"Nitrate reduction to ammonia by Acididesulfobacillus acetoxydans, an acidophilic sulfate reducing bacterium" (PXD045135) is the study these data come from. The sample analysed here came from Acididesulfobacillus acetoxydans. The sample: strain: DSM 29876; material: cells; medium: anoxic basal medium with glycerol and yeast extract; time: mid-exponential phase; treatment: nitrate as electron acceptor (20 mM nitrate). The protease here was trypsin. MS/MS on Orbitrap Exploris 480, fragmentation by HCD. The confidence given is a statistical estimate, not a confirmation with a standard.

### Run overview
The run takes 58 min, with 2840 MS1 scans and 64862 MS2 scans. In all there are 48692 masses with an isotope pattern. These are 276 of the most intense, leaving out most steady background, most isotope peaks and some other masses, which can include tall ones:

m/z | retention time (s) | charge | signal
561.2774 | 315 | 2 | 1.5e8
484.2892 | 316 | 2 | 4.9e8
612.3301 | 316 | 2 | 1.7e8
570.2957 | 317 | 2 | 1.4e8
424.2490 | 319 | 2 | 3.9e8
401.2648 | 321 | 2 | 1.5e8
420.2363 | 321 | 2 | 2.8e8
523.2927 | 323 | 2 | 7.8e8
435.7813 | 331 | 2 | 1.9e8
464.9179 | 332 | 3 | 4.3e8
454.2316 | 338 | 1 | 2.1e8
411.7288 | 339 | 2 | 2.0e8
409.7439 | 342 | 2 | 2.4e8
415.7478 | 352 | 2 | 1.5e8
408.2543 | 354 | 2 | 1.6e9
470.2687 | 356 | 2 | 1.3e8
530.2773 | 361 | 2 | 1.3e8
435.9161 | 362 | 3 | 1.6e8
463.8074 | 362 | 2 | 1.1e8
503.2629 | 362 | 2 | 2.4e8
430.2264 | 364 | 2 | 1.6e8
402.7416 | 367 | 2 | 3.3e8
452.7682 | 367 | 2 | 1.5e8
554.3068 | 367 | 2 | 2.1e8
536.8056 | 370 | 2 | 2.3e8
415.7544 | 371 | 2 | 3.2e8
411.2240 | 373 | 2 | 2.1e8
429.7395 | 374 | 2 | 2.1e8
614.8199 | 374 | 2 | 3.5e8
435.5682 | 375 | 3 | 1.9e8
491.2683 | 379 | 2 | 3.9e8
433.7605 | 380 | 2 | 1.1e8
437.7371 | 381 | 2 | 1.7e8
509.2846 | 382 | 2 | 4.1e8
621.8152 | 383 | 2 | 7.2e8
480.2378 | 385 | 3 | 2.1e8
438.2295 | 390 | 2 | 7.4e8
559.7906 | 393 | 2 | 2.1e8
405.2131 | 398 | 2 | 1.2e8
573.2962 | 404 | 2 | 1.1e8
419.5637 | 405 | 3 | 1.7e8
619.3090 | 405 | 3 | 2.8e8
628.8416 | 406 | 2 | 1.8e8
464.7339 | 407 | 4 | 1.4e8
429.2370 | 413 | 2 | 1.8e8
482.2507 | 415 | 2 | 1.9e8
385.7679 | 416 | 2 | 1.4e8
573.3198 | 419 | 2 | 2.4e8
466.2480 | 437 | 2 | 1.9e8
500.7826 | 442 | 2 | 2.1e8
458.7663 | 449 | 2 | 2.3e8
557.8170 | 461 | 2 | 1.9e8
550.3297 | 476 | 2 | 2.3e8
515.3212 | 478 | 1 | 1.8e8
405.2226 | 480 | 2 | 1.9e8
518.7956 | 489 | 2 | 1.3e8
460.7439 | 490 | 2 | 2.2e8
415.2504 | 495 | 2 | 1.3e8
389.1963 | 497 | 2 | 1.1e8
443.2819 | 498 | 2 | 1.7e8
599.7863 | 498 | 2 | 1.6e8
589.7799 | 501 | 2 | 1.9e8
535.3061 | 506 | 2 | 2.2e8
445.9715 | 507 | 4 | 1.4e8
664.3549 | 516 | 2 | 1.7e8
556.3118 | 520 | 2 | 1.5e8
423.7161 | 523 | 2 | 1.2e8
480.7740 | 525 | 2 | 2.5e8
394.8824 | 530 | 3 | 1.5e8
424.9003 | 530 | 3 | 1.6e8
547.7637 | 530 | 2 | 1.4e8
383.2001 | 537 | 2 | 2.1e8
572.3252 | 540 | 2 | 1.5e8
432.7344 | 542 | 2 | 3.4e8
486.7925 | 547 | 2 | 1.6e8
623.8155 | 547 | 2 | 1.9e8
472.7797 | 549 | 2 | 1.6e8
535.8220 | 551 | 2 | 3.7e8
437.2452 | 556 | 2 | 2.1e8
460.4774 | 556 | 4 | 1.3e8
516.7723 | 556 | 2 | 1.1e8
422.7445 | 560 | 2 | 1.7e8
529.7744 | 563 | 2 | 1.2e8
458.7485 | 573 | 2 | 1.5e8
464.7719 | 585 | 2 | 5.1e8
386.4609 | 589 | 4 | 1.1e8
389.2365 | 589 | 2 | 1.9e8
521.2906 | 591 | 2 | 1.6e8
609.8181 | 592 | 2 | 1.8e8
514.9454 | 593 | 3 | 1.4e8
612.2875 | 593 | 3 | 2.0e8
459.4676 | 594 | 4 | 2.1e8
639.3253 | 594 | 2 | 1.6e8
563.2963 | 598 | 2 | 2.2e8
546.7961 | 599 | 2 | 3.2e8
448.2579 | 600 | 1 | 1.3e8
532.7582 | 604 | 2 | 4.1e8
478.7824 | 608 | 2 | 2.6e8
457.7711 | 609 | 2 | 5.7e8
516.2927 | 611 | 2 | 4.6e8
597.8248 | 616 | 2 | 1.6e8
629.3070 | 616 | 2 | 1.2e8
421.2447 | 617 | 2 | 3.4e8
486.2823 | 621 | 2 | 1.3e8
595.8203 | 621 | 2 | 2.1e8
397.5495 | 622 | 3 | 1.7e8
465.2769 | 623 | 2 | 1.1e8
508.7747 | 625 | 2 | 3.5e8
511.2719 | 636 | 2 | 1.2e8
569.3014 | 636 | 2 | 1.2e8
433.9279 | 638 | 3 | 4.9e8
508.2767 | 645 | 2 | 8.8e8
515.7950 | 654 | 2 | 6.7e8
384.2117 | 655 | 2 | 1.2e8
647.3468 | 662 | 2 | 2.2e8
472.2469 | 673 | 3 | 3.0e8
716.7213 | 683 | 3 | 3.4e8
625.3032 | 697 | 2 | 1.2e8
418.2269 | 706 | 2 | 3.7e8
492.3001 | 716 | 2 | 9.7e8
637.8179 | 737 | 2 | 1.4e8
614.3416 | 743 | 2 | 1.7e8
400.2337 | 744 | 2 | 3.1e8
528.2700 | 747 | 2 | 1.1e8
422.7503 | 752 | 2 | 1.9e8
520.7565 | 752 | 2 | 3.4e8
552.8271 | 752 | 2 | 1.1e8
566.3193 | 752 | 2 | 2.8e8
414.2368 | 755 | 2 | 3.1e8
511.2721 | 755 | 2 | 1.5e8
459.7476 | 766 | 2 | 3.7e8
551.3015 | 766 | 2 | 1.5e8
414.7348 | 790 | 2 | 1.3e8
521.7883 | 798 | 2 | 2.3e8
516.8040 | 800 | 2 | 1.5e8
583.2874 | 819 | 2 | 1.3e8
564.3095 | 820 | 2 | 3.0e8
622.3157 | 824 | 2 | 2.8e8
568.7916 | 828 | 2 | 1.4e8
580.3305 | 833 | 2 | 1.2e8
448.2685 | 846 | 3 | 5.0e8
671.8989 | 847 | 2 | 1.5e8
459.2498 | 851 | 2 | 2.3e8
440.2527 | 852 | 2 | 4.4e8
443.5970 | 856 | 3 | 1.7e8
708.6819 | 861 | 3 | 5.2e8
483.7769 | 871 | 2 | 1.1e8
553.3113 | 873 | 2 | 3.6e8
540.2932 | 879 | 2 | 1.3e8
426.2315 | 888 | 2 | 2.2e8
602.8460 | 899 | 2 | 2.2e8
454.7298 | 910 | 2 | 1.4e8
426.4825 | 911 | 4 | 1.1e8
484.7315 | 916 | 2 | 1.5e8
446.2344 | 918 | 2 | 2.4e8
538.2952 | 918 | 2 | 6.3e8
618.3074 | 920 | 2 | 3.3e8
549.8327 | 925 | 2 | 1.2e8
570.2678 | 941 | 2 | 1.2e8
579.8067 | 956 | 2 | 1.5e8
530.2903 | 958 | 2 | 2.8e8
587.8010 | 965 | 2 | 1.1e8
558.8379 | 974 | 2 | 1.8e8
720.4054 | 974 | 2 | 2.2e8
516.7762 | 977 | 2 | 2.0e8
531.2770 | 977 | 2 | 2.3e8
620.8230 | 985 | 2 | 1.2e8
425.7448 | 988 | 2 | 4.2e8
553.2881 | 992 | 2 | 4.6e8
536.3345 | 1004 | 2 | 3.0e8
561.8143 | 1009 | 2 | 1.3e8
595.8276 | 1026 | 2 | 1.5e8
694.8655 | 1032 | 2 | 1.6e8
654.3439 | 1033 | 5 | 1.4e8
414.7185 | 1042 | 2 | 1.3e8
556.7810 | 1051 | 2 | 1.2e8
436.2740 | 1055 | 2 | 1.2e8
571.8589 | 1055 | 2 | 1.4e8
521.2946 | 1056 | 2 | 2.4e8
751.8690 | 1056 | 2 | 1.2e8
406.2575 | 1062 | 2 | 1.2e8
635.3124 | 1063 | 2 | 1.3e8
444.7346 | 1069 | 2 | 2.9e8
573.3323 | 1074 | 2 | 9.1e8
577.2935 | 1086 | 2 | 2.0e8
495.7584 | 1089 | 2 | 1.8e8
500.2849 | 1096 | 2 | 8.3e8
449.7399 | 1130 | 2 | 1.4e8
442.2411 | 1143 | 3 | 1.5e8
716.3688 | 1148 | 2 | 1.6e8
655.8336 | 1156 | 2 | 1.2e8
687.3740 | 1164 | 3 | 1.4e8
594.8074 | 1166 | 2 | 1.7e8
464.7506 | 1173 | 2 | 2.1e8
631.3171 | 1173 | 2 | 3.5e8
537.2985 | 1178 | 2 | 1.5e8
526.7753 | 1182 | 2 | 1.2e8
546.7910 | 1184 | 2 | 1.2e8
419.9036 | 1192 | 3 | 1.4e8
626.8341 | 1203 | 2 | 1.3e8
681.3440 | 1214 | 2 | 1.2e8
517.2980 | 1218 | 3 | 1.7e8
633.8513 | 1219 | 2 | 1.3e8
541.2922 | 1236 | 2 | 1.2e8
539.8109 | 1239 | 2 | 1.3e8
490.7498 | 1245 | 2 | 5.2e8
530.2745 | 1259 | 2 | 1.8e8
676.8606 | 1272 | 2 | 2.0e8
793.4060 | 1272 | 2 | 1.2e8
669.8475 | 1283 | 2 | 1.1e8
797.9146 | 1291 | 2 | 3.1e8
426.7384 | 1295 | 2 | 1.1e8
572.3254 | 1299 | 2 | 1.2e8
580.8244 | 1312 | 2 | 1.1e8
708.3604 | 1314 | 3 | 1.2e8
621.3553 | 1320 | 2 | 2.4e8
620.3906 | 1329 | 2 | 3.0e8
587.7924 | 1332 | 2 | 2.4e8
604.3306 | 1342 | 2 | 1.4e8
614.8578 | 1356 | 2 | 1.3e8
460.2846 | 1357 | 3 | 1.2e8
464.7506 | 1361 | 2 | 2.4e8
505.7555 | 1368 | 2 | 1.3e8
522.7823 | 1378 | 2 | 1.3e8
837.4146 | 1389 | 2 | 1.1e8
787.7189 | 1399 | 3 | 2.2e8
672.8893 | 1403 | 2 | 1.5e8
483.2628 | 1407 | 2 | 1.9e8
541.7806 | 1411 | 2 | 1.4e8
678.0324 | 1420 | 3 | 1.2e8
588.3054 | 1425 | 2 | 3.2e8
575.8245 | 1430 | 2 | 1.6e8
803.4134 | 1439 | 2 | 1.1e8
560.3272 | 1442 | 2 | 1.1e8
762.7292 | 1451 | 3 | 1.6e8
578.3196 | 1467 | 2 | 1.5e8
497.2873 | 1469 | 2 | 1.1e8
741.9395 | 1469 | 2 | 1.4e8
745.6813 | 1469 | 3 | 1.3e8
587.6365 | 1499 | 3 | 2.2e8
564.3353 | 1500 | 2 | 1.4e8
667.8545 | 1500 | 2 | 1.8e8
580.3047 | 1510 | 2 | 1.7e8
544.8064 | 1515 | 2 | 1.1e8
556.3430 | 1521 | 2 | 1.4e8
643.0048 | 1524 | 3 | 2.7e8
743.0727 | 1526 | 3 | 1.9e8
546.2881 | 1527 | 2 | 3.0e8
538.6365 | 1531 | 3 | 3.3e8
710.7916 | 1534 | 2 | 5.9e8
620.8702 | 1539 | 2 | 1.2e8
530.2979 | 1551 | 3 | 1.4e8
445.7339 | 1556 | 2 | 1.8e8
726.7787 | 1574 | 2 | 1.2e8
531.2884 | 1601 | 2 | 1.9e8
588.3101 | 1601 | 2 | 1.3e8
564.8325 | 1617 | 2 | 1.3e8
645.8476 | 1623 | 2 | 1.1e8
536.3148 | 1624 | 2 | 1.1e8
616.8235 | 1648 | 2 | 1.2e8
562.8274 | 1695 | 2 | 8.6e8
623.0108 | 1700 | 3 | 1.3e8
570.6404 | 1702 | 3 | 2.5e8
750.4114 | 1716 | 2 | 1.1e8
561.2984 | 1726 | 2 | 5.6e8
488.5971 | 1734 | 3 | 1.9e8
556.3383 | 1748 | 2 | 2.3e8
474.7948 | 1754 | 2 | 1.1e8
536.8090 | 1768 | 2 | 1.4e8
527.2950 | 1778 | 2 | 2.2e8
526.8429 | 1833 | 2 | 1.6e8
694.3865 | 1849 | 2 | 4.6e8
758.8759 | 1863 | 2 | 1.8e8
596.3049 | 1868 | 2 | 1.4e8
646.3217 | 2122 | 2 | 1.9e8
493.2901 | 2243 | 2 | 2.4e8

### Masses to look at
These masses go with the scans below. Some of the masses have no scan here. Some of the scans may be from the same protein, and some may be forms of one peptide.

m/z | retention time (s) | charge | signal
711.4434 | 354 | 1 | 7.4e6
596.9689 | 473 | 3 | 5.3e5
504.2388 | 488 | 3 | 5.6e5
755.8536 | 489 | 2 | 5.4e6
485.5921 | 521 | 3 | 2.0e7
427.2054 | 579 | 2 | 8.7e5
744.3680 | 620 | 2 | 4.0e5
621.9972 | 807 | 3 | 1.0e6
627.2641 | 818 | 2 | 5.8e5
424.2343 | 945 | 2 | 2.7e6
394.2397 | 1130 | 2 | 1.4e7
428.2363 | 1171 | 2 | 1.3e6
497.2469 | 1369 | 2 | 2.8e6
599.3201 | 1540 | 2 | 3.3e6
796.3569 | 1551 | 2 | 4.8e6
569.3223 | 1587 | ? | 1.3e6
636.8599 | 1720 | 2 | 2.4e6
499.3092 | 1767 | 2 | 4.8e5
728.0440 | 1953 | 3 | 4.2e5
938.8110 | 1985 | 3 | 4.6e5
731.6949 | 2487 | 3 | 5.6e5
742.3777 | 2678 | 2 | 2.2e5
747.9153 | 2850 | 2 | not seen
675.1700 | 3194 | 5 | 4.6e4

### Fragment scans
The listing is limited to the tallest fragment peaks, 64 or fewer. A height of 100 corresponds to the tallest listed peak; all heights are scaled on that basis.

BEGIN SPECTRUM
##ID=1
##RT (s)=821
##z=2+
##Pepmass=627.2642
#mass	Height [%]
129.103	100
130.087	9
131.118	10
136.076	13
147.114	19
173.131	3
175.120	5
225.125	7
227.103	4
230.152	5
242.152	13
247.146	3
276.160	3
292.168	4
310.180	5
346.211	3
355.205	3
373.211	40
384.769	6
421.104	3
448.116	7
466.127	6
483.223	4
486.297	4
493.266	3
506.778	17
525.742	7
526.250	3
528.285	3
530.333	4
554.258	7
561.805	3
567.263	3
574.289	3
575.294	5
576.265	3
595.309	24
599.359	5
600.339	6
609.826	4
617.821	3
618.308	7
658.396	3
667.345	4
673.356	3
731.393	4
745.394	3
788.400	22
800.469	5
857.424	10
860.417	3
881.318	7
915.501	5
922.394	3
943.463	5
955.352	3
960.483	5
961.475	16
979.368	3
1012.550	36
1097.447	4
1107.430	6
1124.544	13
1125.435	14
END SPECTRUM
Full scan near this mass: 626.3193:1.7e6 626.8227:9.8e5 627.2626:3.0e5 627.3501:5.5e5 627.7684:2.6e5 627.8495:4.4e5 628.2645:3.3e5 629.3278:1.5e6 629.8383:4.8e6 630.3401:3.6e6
First choice: not identified

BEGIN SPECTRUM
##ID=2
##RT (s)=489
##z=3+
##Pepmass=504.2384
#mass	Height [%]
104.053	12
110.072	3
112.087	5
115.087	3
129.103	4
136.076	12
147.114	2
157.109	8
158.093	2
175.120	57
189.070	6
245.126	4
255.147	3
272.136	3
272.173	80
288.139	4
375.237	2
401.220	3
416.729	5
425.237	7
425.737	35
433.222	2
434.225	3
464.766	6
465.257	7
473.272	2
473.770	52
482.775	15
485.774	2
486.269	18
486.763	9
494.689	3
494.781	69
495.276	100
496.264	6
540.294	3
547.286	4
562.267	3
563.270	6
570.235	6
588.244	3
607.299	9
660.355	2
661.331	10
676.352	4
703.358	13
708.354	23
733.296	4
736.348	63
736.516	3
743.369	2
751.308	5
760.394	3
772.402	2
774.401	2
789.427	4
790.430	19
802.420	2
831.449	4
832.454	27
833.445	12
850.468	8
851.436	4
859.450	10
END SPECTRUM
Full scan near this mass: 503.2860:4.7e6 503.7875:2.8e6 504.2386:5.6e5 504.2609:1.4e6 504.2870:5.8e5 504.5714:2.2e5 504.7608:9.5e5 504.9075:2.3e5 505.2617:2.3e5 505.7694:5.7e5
First choice: HGEYTYVNSQGQK
Probability: 0.90
Protein: Cytochrome c protein (DEACI_0674, A0A8S0Y1W4)
Interpreted peaks:
136.076,Imm-Y
661.331,y(6)+
570.235,b(5)-H2O+
751.308,b(6)+
129.103,y(1)-H2O+
733.296,b(6)-H2O+
547.286,y(5)+
760.394,y(7)+
588.244,b(5)+
110.072,Imm-H
743.369,y(7)-NH3+
147.114,y(1)+

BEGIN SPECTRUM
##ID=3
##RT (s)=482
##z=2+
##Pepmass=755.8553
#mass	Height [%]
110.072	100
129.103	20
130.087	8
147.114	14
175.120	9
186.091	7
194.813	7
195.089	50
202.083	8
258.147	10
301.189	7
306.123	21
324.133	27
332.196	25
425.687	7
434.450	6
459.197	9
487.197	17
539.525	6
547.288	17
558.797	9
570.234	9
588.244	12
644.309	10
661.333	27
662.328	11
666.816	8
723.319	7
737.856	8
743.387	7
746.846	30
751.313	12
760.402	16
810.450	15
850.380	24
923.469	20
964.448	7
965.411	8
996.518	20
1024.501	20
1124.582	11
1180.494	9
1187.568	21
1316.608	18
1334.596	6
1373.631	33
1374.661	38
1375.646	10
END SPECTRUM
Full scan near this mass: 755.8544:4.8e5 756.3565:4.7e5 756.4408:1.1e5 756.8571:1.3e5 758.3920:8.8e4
The same neutral mass as scan 2, at another charge and at about the same time. Recurring here: scan 2's b(5)+, b(6)+, y(1)+, y(5)+, y(6)+ and y(7)+.
First choice: HGEYTYVNSQGQK
Probability: 0.99
Protein: Cytochrome c protein (DEACI_0674, A0A8S0Y1W4)
Interpreted peaks:
110.072,Imm-H
195.089,b(2)+
1373.631,y(12)+
746.846,parent-H2O++
324.133,b(3)+
661.333,y(6)+
332.196,y(3)+
850.380,b(7)+
1187.568,y(10)+
306.123,b(3)-H2O+
923.469,y(8)+
1024.501,y(9)+
129.103,y(1)-H2O+
1316.608,y(11)+
487.197,b(4)+
547.288,y(5)+
760.402,y(7)+
147.114,y(1)+
588.244,b(5)+
751.313,b(6)+
644.309,y(6)-NH3+
258.147,y(2)-NH3+
570.234,b(5)-H2O+
202.083,internal-NS
130.087,y(1)-NH3+
723.319,a(6)+
425.687,b(7)++
186.091,internal-QG

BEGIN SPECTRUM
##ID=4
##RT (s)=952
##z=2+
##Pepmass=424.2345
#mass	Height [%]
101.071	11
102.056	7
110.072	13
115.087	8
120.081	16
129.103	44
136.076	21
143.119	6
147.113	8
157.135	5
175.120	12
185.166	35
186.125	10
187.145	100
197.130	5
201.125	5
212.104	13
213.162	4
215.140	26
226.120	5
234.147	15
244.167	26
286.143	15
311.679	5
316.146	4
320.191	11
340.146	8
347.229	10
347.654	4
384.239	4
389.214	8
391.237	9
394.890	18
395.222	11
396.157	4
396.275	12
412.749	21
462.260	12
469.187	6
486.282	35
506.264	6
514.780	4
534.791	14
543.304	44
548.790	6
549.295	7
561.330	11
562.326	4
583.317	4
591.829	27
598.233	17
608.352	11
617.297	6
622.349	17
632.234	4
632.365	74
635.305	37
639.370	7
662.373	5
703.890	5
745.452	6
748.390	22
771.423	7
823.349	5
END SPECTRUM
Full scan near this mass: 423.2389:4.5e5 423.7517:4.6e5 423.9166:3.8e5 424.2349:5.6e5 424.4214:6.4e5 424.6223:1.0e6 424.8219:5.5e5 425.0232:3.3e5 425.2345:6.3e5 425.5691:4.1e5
First choice: VIEDFPK
Probability: 0.99
Protein: Adenine phosphoribosyltransferase (apt, A0A8S0XBW3)
Interpreted peaks:
129.103,y(1)-H2O+
635.305,y(5)+
185.166,a(2)+
244.167,y(2)+
748.390,y(6)+
120.081,Imm-F
391.237,y(3)+
147.113,y(1)+
102.056,Imm-E
617.297,y(5)-H2O+
506.264,y(4)+
213.162,b(2)+
Likely co-fragmented peptide: TLAVDLSK, 2+, precursor 423.75. Ions: b(2)+ 215.140, y(2)+ 234.147, y(3)+ 347.229, y(4)+ 462.260, y(5)+ 561.330, y(6)+ 632.365, y(7)+ 745.452

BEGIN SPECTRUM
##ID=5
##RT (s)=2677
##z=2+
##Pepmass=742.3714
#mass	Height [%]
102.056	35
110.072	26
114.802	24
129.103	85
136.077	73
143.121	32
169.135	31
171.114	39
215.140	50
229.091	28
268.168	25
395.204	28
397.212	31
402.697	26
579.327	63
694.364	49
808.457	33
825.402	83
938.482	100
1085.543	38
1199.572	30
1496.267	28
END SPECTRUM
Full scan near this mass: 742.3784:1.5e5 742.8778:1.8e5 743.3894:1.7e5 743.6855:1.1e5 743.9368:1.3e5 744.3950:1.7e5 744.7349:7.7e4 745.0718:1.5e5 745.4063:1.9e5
First choice: GINNFLMDLAYGR
Probability: 0.90
Protein: Uroporphyrinogen decarboxylase (DEACI_1346, A0A8S0W2U6)
Interpreted peaks:
938.482,y(8)+
825.402,y(7)+
136.077,Imm-Y
579.327,y(5)+
694.364,y(6)+
171.114,b(2)+
1085.543,y(9)+
1199.572,y(10)+
395.204,y(3)+

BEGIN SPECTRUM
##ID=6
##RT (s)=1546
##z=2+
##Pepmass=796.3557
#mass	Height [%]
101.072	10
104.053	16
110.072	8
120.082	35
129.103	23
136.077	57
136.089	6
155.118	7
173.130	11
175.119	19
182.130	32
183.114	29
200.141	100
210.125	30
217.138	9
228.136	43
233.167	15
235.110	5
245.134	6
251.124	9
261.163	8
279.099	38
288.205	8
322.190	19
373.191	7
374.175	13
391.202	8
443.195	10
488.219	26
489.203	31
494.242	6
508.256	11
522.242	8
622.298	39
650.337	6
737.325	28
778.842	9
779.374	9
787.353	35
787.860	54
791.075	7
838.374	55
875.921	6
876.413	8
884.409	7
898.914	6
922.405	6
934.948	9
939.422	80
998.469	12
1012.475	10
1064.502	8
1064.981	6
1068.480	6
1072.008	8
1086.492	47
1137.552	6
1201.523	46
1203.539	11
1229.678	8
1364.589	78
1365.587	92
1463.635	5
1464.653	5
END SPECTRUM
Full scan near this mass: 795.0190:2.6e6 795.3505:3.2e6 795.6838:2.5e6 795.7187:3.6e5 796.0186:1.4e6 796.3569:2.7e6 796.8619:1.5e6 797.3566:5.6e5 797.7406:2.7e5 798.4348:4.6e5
First choice: QVYDFTTDNGEFR
Probability: 0.99
Protein: Uncharacterized protein (DEACI_2096, A0A8S0WI72)
Interpreted peaks:
200.141,a(2)+
1365.587,y(11)+ M+1
939.422,y(8)+
1364.589,y(11)+
136.077,Imm-Y
838.374,y(7)+
787.860,parent-H2O++ M+1
1086.492,y(9)+
1201.523,y(10)+
228.136,b(2)+
622.298,y(5)+
279.099,internal-YD
787.353,parent-H2O++
120.082,Imm-F
489.203,b(4)-NH3+
210.125,b(2)-H2O+
737.325,y(6)+
488.219,b(4)-H2O+
175.119,y(1)+
322.190,y(2)+
374.175,b(3)-NH3+
508.256,y(4)+
101.072,a(1)+
391.202,b(3)+
373.191,b(3)-H2O+
922.405,y(8)-NH3+
1068.480,y(9)-H2O+
1463.635,y(12)+

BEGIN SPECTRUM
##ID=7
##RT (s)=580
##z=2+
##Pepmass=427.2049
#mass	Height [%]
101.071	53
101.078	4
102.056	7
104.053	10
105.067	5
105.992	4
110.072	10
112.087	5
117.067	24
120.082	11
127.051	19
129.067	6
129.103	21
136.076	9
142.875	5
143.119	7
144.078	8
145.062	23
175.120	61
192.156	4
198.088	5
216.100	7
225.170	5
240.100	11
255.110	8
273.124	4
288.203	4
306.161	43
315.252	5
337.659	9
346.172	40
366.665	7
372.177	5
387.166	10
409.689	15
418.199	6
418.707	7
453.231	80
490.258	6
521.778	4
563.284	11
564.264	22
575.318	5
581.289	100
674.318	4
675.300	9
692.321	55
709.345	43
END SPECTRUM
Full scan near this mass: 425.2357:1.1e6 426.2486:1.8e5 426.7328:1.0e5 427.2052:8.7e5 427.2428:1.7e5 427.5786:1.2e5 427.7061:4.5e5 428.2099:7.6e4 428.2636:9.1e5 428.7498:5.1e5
First choice: GSQQFMR
Probability: 0.99
Protein: Cytochrome c protein (DEACI_0674, A0A8S0Y1W4)
Interpreted peaks:
581.289,y(4)+
453.231,y(3)+
175.120,y(1)+
692.321,y(5)-NH3+
101.071,Imm-Q
306.161,y(2)+
709.345,y(5)+
117.067,a(2)+
145.062,b(2)+
564.264,y(4)-NH3+
127.051,b(2)-H2O+
120.082,Imm-F
104.053,Imm-M
255.110,b(3)-H2O+
216.100,internal-SQ
418.199,parent-H2O++
198.088,internal-SQ-H2O
112.087,Imm-R-NH3
273.124,b(3)+

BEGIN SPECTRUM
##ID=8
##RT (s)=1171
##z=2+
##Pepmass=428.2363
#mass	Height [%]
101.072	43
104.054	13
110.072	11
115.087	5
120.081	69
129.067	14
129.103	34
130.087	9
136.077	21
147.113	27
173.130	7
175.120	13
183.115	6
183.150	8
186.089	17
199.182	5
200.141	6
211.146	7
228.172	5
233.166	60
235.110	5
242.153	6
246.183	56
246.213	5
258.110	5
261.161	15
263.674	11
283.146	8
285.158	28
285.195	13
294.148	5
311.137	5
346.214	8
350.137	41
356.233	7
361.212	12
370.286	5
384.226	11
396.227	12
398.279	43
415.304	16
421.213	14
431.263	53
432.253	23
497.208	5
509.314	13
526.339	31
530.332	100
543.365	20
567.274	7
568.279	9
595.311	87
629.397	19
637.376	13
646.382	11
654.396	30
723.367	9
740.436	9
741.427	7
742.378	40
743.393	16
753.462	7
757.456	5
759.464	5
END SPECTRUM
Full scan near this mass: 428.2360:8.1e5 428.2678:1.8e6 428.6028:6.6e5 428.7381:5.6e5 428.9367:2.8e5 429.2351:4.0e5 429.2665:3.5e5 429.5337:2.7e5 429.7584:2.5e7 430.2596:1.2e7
First choice: LFYADVK
Probability: 0.99
Protein: NUDIX hydrolase (DEACI_2982, A0A8S0W494)
Interpreted peaks:
595.311,y(5)+
120.081,Imm-F
233.166,a(2)+
246.183,y(2)+
350.137,internal-YAD
742.378,y(6)+
129.103,y(1)-H2O+
147.113,y(1)+
432.253,y(4)+
136.077,Imm-Y
261.161,b(2)+
396.227,a(3)+
361.212,y(3)+
130.087,y(1)-NH3+
497.208,internal-FYAD
228.172,y(2)-H2O+
Likely co-fragmented peptide: KGVLQQVVGQVK, 3+, precursor 428.27. Ions: b(3)+ 285.195, b(4)+ 398.279, y(4)+ 431.263, b(5)+ 526.339, y(5)+ 530.332, b(6)+ 654.396, b(7)+ 753.462, y(7)+ 757.456

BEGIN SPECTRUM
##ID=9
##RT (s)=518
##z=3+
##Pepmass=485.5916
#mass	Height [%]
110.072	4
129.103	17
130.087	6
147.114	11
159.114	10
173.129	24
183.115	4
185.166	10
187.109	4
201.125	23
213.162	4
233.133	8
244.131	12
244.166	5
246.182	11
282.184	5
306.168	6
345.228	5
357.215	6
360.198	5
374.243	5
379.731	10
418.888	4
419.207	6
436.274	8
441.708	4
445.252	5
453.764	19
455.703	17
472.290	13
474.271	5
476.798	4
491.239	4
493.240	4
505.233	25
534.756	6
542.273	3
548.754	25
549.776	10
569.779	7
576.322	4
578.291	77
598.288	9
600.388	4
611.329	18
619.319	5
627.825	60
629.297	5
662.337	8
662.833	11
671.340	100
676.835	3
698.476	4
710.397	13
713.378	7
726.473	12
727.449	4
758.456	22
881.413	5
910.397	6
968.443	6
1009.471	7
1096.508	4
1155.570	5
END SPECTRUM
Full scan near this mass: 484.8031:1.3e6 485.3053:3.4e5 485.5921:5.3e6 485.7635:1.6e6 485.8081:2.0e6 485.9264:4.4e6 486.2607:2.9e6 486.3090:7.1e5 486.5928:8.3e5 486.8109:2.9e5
First choice: ISVGGGRDHAMQVK
Probability: 0.99
Protein: Uncharacterized protein (DEACI_2096, A0A8S0WI72)
Interpreted peaks:
671.340,y(13)++
578.291,y(11)++
627.825,y(12)++
173.129,a(2)+
201.125,b(2)+
129.103,y(1)-H2O+
244.131,internal-SVG
662.833,y(13)-NH3++
147.114,y(1)+
246.182,y(2)+
159.114,internal-SV-CO
549.776,y(10)++
662.337,y(13)-H2O++
713.378,y(6)+
569.779,y(11)-NH3++
357.215,b(4)+
130.087,y(1)-NH3+
619.319,y(12)-NH3++
282.184,b(3)-H2O+
1155.570,y(11)+
374.243,y(3)+
576.322,y(5)+
183.115,b(2)-H2O+
187.109,internal-SV
418.888,y(12)+++
110.072,Imm-H

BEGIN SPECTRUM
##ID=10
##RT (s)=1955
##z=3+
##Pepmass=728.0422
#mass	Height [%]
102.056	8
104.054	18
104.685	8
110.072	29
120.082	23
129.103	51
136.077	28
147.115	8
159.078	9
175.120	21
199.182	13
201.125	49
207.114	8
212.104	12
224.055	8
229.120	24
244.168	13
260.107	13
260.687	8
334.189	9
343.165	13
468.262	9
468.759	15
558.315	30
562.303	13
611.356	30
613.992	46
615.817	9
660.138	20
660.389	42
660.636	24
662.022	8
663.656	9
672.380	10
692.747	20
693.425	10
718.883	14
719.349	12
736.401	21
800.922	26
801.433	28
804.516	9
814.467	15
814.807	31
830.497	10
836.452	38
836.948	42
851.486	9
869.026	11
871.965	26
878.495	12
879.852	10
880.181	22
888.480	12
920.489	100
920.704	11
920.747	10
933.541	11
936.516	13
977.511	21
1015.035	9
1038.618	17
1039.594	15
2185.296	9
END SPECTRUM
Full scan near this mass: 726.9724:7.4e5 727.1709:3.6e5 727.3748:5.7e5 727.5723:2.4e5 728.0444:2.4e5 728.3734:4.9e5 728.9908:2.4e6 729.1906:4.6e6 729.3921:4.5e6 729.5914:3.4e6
First choice: DINPAAEQIDGLVREETVGR
Probability: 0.99
Protein: Diguanylate cyclase (GGDEF) domain protein (DEACI_0182, A0A8S0XA81)
Interpreted peaks:
920.489,y(17)++
201.125,a(2)+
613.992,y(17)+++
836.948,y(15)++ M+1
836.452,y(15)++
558.315,y(10)++
871.965,y(16)++
800.922,y(14)++
229.120,b(2)+
736.401,y(13)++
175.120,y(1)+
977.511,y(18)++
343.165,b(3)+
672.380,y(12)++
615.817,y(11)++
102.056,Imm-E

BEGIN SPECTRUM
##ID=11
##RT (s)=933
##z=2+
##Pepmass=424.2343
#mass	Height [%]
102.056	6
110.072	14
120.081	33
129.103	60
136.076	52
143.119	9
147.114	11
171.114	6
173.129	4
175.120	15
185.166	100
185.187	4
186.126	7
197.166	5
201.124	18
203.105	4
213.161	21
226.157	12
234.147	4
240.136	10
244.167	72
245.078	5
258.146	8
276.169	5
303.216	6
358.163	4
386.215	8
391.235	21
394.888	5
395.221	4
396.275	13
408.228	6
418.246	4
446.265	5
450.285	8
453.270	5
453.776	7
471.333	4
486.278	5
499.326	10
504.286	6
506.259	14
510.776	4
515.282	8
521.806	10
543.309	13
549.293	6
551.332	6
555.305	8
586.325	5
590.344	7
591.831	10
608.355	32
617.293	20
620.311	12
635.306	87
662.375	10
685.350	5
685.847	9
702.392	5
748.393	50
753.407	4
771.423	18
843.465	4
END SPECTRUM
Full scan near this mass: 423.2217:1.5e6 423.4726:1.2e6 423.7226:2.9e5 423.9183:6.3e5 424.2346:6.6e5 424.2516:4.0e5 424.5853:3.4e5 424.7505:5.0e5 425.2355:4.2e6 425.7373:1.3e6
The same precursor as scan 4 and at about the same time. Shared peaks include that scan's b(2)+, y(1)+, y(2)+, y(3)+, y(4)+, y(5)+ and y(6)+.
First choice: VIEDFPK
Probability: 0.99
Protein: Adenine phosphoribosyltransferase (apt, A0A8S0XBW3)
Interpreted peaks:
185.166,a(2)+
635.306,y(5)+
244.167,y(2)+
129.103,y(1)-H2O+
748.393,y(6)+
120.081,Imm-F
213.161,b(2)+
391.235,y(3)+
617.293,y(5)-H2O+
506.259,y(4)+
226.157,y(2)-H2O+
147.114,y(1)+
102.056,Imm-E
245.078,internal-ED
358.163,internal-IED
Likely co-fragmented peptide: KLSGLYGTFKR, 3+, precursor 423.92. Ions: y(1)+ 175.120, y(2)+ 303.216, y(3)+ 450.285, b(5)+ 499.326, y(4)+ 551.332, y(5)+ 608.355, y(6)+ 771.423

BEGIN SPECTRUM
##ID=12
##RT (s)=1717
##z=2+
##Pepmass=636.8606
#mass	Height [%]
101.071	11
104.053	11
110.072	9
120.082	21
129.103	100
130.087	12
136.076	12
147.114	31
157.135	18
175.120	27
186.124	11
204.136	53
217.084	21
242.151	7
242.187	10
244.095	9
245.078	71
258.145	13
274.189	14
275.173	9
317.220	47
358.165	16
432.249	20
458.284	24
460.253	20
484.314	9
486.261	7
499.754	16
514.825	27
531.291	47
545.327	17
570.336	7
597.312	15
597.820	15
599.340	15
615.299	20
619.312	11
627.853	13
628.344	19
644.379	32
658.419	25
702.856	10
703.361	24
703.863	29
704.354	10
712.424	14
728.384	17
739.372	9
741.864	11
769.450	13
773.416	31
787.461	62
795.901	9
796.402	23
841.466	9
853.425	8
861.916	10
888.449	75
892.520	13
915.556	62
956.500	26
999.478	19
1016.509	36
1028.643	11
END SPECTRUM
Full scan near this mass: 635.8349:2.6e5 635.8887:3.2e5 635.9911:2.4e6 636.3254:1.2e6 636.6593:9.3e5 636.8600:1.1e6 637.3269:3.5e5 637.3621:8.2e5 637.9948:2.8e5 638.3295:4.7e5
First choice: DEIKEIIDLGK
Probability: 0.99
Protein: Uncharacterized protein (DEACI_2096, A0A8S0WI72)
Interpreted peaks:
129.103,y(1)-H2O+
245.078,b(2)+
787.461,y(7)+
915.556,y(8)+
204.136,y(2)+
317.220,y(3)+
147.114,y(1)+
514.825,y(9)++
956.500,b(8)+
658.419,y(6)+
458.284,y(8)++
217.084,a(2)+
615.299,b(5)+
432.249,y(4)+
628.344,parent-NH3++
728.384,b(6)+
545.327,y(5)+
358.165,b(3)+
258.145,internal-KE
627.853,parent-H2O++
769.450,y(7)-H2O+
130.087,y(1)-NH3+
186.124,y(2)-H2O+
1028.643,y(9)+
242.187,internal-IK
841.466,b(7)+
484.314,internal-IKEI
570.336,y(10)-H2O++
486.261,b(4)+

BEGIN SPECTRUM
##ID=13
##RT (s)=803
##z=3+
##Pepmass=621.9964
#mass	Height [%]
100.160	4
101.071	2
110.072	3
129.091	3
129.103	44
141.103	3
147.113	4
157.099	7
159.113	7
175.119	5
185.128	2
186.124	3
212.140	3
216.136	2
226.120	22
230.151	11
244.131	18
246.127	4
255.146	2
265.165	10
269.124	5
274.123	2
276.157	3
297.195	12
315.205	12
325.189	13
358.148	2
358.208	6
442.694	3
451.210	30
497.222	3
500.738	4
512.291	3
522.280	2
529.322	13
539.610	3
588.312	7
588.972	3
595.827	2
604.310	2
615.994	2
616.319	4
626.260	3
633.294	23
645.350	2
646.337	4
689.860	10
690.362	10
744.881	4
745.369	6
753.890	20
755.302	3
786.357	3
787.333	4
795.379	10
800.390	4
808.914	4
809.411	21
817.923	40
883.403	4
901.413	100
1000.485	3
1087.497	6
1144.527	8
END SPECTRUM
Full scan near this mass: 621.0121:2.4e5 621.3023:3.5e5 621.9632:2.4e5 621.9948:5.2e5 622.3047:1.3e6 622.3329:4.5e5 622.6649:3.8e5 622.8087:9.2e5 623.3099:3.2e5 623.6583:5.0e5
First choice: TKQQSTFQALSDPTRR
Probability: 0.99
Protein: HTH ArsR-type DNA-binding domain protein (DEACI_1034, A0A8S0WWM1)
Interpreted peaks:
817.923,y(14)++
809.411,y(14)-NH3++
753.890,y(13)++
529.322,y(4)+
230.151,b(2)+
690.362,y(12)++ M+1
689.860,y(12)++
265.165,y(4)++
588.312,y(15)+++
358.208,b(3)+
745.369,y(13)-NH3++
175.119,y(1)+
646.337,y(11)++
616.319,parent-NH3+++
744.881,y(13)-H2O++
808.914,y(14)-H2O++
212.140,b(2)-H2O+
512.291,y(4)-NH3+
522.280,y(9)++
595.827,y(10)++
101.071,Imm-Q
615.994,parent-H2O+++

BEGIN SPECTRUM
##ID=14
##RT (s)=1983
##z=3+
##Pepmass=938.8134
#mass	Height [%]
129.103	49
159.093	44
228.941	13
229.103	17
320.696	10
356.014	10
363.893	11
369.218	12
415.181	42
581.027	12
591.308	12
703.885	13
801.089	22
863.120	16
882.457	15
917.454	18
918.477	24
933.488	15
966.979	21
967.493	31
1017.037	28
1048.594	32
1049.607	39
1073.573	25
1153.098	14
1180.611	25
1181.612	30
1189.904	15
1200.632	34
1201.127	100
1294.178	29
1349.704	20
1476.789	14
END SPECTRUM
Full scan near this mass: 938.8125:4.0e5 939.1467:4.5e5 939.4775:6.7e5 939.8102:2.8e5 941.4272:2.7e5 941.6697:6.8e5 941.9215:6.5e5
First choice: MPWPSALVVGNEGAGPAPAFKEQAYAR
Probability: 0.60
Other candidates: something unlisted (prob. 0.40)
Protein: 50S ribosomal protein L30e-like (DEACI_0605, A0A8S0W6L9), if the peptide is right
Interpreted peaks:
159.093,Imm-W
415.181,b(3)+
1200.632,y(24)++
1181.612,y(10)+ M+1
1180.611,y(10)+
966.979,y(19)++
917.454,y(18)++
229.103,b(2)+
882.457,b(8)+
369.218,internal-PSAL

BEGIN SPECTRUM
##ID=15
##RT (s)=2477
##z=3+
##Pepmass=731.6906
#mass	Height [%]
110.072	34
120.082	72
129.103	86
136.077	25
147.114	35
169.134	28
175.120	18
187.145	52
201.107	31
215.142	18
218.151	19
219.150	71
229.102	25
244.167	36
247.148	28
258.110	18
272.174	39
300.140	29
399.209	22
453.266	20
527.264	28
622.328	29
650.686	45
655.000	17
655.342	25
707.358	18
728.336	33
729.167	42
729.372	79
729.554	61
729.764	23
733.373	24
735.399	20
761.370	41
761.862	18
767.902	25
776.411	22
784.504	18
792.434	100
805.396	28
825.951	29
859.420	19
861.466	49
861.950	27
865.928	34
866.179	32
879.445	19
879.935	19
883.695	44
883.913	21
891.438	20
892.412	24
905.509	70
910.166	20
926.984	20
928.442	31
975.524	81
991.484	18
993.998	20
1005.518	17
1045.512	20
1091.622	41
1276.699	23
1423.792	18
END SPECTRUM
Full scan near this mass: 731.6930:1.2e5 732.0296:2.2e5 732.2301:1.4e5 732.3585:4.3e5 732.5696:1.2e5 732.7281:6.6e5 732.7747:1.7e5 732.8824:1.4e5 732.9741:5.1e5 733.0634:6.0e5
First choice: unassigned

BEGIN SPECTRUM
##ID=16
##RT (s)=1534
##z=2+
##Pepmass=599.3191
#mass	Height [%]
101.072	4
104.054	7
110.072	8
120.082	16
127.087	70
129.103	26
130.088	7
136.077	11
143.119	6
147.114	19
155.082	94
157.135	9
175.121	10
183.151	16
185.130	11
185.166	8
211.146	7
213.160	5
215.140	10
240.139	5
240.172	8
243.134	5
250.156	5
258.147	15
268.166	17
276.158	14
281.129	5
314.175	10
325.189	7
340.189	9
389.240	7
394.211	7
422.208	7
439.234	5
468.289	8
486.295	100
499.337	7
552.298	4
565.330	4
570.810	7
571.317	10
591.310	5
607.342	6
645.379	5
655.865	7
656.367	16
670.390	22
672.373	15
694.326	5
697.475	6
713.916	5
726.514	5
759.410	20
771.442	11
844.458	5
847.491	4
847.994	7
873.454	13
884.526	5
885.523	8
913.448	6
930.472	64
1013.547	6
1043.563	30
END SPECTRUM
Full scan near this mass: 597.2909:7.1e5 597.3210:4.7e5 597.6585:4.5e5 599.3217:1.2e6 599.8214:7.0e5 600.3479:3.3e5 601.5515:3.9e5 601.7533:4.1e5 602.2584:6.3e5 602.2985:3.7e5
First choice: GPLGNSWPIEK
Probability: 0.99
Protein: Cytochrome-c3 hydrogenase, gamma subunit (DEACI_4123, A0A8S0X7G8)
Interpreted peaks:
486.295,y(4)+
155.082,b(2)+
127.087,a(2)+
930.472,y(8)+
1043.563,y(9)+
129.103,y(1)-H2O+
759.410,y(6)+
147.114,y(1)+
268.166,b(3)+
183.151,internal-PL-CO
672.373,y(5)+
258.147,y(2)-H2O+
276.158,y(2)+
873.454,y(7)+
215.140,internal-IE-CO
571.317,y(10)++ M+1
340.189,internal-PIE
240.172,a(3)+
468.289,y(4)-H2O+
570.810,y(10)++
130.088,y(1)-NH3+
389.240,y(3)+
422.208,b(5)-NH3+
325.189,b(4)+
211.146,internal-PL
913.448,y(8)-NH3+
694.326,b(7)-H2O+
250.156,b(3)-H2O+
439.234,b(5)+
243.134,internal-IE
Likely co-fragmented peptide: LAEITPEGLVR, 2+, precursor 599.34. Ions: y(1)+ 175.121, b(2)+ 185.130, b(3)+ 314.175, y(6)+ 670.390, y(7)+ 771.442, y(8)+ 884.526

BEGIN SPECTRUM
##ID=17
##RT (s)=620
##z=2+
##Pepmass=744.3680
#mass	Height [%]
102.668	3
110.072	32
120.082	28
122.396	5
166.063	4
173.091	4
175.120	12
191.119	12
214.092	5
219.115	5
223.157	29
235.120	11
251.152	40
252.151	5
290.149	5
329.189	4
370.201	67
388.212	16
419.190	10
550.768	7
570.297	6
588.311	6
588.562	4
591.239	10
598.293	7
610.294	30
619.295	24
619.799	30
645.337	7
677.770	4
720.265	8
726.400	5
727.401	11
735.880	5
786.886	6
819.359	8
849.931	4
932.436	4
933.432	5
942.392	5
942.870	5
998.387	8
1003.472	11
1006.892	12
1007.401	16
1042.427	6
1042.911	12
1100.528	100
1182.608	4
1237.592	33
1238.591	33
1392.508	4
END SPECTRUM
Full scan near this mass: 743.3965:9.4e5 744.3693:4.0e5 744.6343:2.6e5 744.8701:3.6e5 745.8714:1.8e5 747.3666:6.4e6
First choice: HIHPALVEGDEDR
Probability: 0.99
Protein: Uncharacterized protein (DEACI_2096, A0A8S0WI72)
Interpreted peaks:
1100.528,y(10)+
370.201,b(3)-H2O+
251.152,b(2)+
1238.591,y(11)+ M+1
1237.592,y(11)+
110.072,Imm-H
619.799,y(11)++ M+1
610.294,y(11)-H2O++
223.157,a(2)+
619.295,y(11)++
388.212,b(3)+
175.120,y(1)+
1003.472,y(9)+
235.120,internal-HP
591.239,y(5)+
419.190,y(3)+
819.359,y(7)+
550.768,y(10)++
290.149,y(2)+
933.432,y(8)+ M+1
932.436,y(8)+

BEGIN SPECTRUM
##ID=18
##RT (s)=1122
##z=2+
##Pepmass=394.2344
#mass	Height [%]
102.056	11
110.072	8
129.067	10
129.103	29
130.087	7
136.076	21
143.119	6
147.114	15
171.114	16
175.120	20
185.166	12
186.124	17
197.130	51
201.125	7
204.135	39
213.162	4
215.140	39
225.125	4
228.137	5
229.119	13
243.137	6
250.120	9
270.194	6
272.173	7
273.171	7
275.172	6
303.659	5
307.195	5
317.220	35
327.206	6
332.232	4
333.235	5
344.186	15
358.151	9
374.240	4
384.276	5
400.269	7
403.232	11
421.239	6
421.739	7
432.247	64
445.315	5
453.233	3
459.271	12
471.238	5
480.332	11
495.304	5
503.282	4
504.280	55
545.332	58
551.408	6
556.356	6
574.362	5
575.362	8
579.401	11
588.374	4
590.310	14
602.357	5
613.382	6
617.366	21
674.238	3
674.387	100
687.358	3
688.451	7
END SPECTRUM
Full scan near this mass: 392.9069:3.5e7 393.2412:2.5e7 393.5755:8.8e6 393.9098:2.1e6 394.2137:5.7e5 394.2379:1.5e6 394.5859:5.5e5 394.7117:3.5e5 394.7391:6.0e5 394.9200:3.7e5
Against scan 12, the neutral mass is about 485.25 Da lighter. Recurring here: scan 12's y(1)+, y(2)+, y(3)+, y(4)+ and y(5)+. Moved by the same mass: scan 12's b(6)+ to 243.137 (b(2)+ here).
First choice: EIIDLGK
Probability: 0.99
Protein: Uncharacterized protein (DEACI_2096, A0A8S0WI72)
Interpreted peaks:
432.247,y(4)+
545.332,y(5)+
204.135,y(2)+
215.140,a(2)+
317.220,y(3)+
129.103,y(1)-H2O+
186.124,y(2)-H2O+
147.114,y(1)+
102.056,a(1)+
273.171,y(5)++
130.087,y(1)-NH3+
243.137,b(2)+
225.125,b(2)-H2O+
453.233,b(4)-H2O+
Likely co-fragmented peptide: GYHLYVGGNGGVKPR, 4+, precursor 394.21. Ions: y(1)+ 175.120, y(2)+ 272.173, b(3)+ 358.151, y(3)+ 400.269, b(4)+ 471.238, y(5)+ 556.356, y(6)+ 613.382

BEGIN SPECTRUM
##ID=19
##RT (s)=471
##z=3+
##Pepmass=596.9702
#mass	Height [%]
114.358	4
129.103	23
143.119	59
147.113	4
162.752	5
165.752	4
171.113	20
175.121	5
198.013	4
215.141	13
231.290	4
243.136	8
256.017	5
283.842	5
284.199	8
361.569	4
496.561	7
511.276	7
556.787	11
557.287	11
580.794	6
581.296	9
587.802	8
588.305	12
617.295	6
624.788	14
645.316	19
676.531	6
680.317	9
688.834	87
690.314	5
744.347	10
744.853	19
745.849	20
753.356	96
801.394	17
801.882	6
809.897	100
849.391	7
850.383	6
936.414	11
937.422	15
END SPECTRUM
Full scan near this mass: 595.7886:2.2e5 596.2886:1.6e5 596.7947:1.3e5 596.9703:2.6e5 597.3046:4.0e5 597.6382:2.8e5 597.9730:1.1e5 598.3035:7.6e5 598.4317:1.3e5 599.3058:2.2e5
First choice: GILESESNREQENRK
Probability: 0.90
Protein: PD-(D/E)XK nuclease family transposase (DEACI_0120, A0A8S0WKN4)
Interpreted peaks:
809.897,y(13)++
753.356,y(12)++
688.834,y(11)++
143.119,a(2)+
129.103,y(1)-H2O+
171.113,b(2)+
645.316,y(10)++
744.853,y(12)-H2O++ M+1
801.394,y(13)-NH3++
215.141,internal-LE-CO
744.347,y(12)-H2O++
680.317,y(11)-NH3++
284.199,b(3)+
243.136,internal-LE
580.794,y(9)++
147.113,y(1)+

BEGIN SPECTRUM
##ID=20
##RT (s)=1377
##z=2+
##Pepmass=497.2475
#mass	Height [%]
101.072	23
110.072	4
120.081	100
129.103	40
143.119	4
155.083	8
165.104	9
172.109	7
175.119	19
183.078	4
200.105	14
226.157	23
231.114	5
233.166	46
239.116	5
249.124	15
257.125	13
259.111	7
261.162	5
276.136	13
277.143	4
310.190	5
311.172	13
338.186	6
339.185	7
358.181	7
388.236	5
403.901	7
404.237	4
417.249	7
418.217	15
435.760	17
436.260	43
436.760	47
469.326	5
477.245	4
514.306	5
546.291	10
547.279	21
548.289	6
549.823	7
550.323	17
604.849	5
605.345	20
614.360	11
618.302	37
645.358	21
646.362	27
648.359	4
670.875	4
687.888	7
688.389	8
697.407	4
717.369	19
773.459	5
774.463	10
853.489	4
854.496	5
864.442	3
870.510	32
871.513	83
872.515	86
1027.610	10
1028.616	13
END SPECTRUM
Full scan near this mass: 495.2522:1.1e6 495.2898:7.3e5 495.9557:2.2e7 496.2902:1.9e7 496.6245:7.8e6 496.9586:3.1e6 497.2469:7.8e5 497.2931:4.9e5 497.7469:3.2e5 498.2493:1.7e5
First choice: EFVAEGWR
Probability: 0.99
Protein: 50S ribosomal protein L30e-like (DEACI_0605, A0A8S0W6L9)
Interpreted peaks:
120.081,Imm-F
618.302,y(5)+
175.119,y(1)+
717.369,y(6)+
249.124,a(2)+
418.217,y(3)+
358.181,b(3)-H2O+
259.111,b(2)-H2O+
864.442,y(7)+
Likely co-fragmented peptide: LFQAGVPKVEIER, 3+, precursor 495.96. Ions: b(2)+ 261.162, y(3)+ 417.249, y(4)+ 546.291, y(5)+ 645.358, y(6)+ 773.459, y(7)+ 870.510

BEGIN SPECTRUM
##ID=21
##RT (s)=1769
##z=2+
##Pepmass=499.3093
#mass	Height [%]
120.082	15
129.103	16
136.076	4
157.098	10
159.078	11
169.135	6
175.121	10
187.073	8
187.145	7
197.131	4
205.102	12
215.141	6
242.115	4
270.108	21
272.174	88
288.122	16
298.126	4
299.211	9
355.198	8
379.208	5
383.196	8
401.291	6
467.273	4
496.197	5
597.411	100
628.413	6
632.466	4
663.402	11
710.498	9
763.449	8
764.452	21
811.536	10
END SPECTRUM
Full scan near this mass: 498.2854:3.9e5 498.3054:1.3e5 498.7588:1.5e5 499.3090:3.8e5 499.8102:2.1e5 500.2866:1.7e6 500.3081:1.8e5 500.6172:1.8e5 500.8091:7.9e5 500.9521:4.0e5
First choice: DATLPVLLR
Probability: 0.99
Protein: Uroporphyrinogen decarboxylase (DEACI_1346, A0A8S0W2U6)
Interpreted peaks:
597.411,y(5)+
270.108,b(3)-H2O+
288.122,b(3)+
159.078,a(2)+
175.121,y(1)+
710.498,y(6)+
299.211,y(5)++
187.073,b(2)+
383.196,b(4)-H2O+
187.145,internal-TL-CO
169.135,internal-PV-CO
215.141,internal-TL
401.291,y(3)+
197.131,internal-PV

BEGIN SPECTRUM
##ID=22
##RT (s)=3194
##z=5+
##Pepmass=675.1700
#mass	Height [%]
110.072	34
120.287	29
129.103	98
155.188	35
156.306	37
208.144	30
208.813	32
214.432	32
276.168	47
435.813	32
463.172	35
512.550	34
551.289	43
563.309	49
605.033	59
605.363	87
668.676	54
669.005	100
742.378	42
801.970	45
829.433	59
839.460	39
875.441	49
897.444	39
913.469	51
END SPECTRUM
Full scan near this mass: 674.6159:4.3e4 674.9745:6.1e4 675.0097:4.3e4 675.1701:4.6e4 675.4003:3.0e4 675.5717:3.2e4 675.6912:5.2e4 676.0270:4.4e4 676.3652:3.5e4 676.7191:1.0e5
First choice: no peptide assigned

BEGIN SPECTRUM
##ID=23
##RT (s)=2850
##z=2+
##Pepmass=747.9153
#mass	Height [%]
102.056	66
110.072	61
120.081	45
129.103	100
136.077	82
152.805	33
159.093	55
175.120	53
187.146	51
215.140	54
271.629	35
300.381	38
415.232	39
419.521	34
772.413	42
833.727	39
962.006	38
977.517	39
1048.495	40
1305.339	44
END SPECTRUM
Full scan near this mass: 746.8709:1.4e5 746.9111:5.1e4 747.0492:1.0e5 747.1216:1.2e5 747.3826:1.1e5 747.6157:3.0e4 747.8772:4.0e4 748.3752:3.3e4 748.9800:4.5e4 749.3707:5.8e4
First choice: no reliable match

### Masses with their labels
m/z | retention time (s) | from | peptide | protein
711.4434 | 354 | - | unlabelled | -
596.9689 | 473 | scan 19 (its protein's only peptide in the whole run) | GILESESNREQENRK | PD-(D/E)XK nuclease family transposase (A0A8S0WKN4) (rests on one peptide)
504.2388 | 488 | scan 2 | HGEYTYVNSQGQK | Cytochrome c protein (A0A8S0Y1W4)
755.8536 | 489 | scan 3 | HGEYTYVNSQGQK | Cytochrome c protein (A0A8S0Y1W4)
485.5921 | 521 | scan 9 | ISVGGGRDHAMQVK | Uncharacterized protein (A0A8S0WI72)
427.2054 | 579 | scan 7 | GSQQFMR | Cytochrome c protein (A0A8S0Y1W4)
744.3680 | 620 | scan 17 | HIHPALVEGDEDR | Uncharacterized protein (A0A8S0WI72)
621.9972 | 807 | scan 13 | TKQQSTFQALSDPTRR | HTH ArsR-type DNA-binding domain protein (A0A8S0WWM1)
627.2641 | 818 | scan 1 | unlabelled | -
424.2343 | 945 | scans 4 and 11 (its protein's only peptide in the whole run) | VIEDFPK | apt (rests on one peptide)
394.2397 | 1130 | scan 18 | EIIDLGK | Uncharacterized protein (A0A8S0WI72)
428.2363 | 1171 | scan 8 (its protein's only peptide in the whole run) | LFYADVK | NUDIX hydrolase (A0A8S0W494) (rests on one peptide)
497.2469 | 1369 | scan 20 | EFVAEGWR | 50S ribosomal protein L30e-like (A0A8S0W6L9)
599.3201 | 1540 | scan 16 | GPLGNSWPIEK | Cytochrome-c3 hydrogenase, gamma subunit (A0A8S0X7G8)
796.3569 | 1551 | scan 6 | QVYDFTTDNGEFR | Uncharacterized protein (A0A8S0WI72)
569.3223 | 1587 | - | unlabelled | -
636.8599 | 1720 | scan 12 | DEIKEIIDLGK | Uncharacterized protein (A0A8S0WI72)
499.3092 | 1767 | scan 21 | DATLPVLLR | Uroporphyrinogen decarboxylase (A0A8S0W2U6)
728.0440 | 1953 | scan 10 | DINPAAEQIDGLVREETVGR | Diguanylate cyclase (GGDEF) domain protein (A0A8S0XA81)
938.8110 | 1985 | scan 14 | MPWPSALVVGNEGAGPAPAFKEQAYAR (uncertain) | 50S ribosomal protein L30e-like (A0A8S0W6L9), if the peptide is right
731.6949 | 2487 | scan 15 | unlabelled | -
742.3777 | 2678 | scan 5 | GINNFLMDLAYGR | Uroporphyrinogen decarboxylase (A0A8S0W2U6)
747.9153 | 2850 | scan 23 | unlabelled | -
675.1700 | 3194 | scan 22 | unlabelled | -

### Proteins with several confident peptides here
- Scans 2, 3 and 7: 2 peptides of Cytochrome c protein (DEACI_0674, A0A8S0Y1W4). These scans cover residues 53-59 and 76-88 of its 131 residues.
- Scans 5 and 21: 2 peptides of Uroporphyrinogen decarboxylase (DEACI_1346, A0A8S0W2U6). These scans cover residues 114-122 and 154-166 of its 346 residues.
- Scans 6, 9, 12, 17 and 18: 5 peptides of Uncharacterized protein (DEACI_2096, A0A8S0WI72). These scans cover residues 22-47, 111-121 and 137-150 of its 161 residues.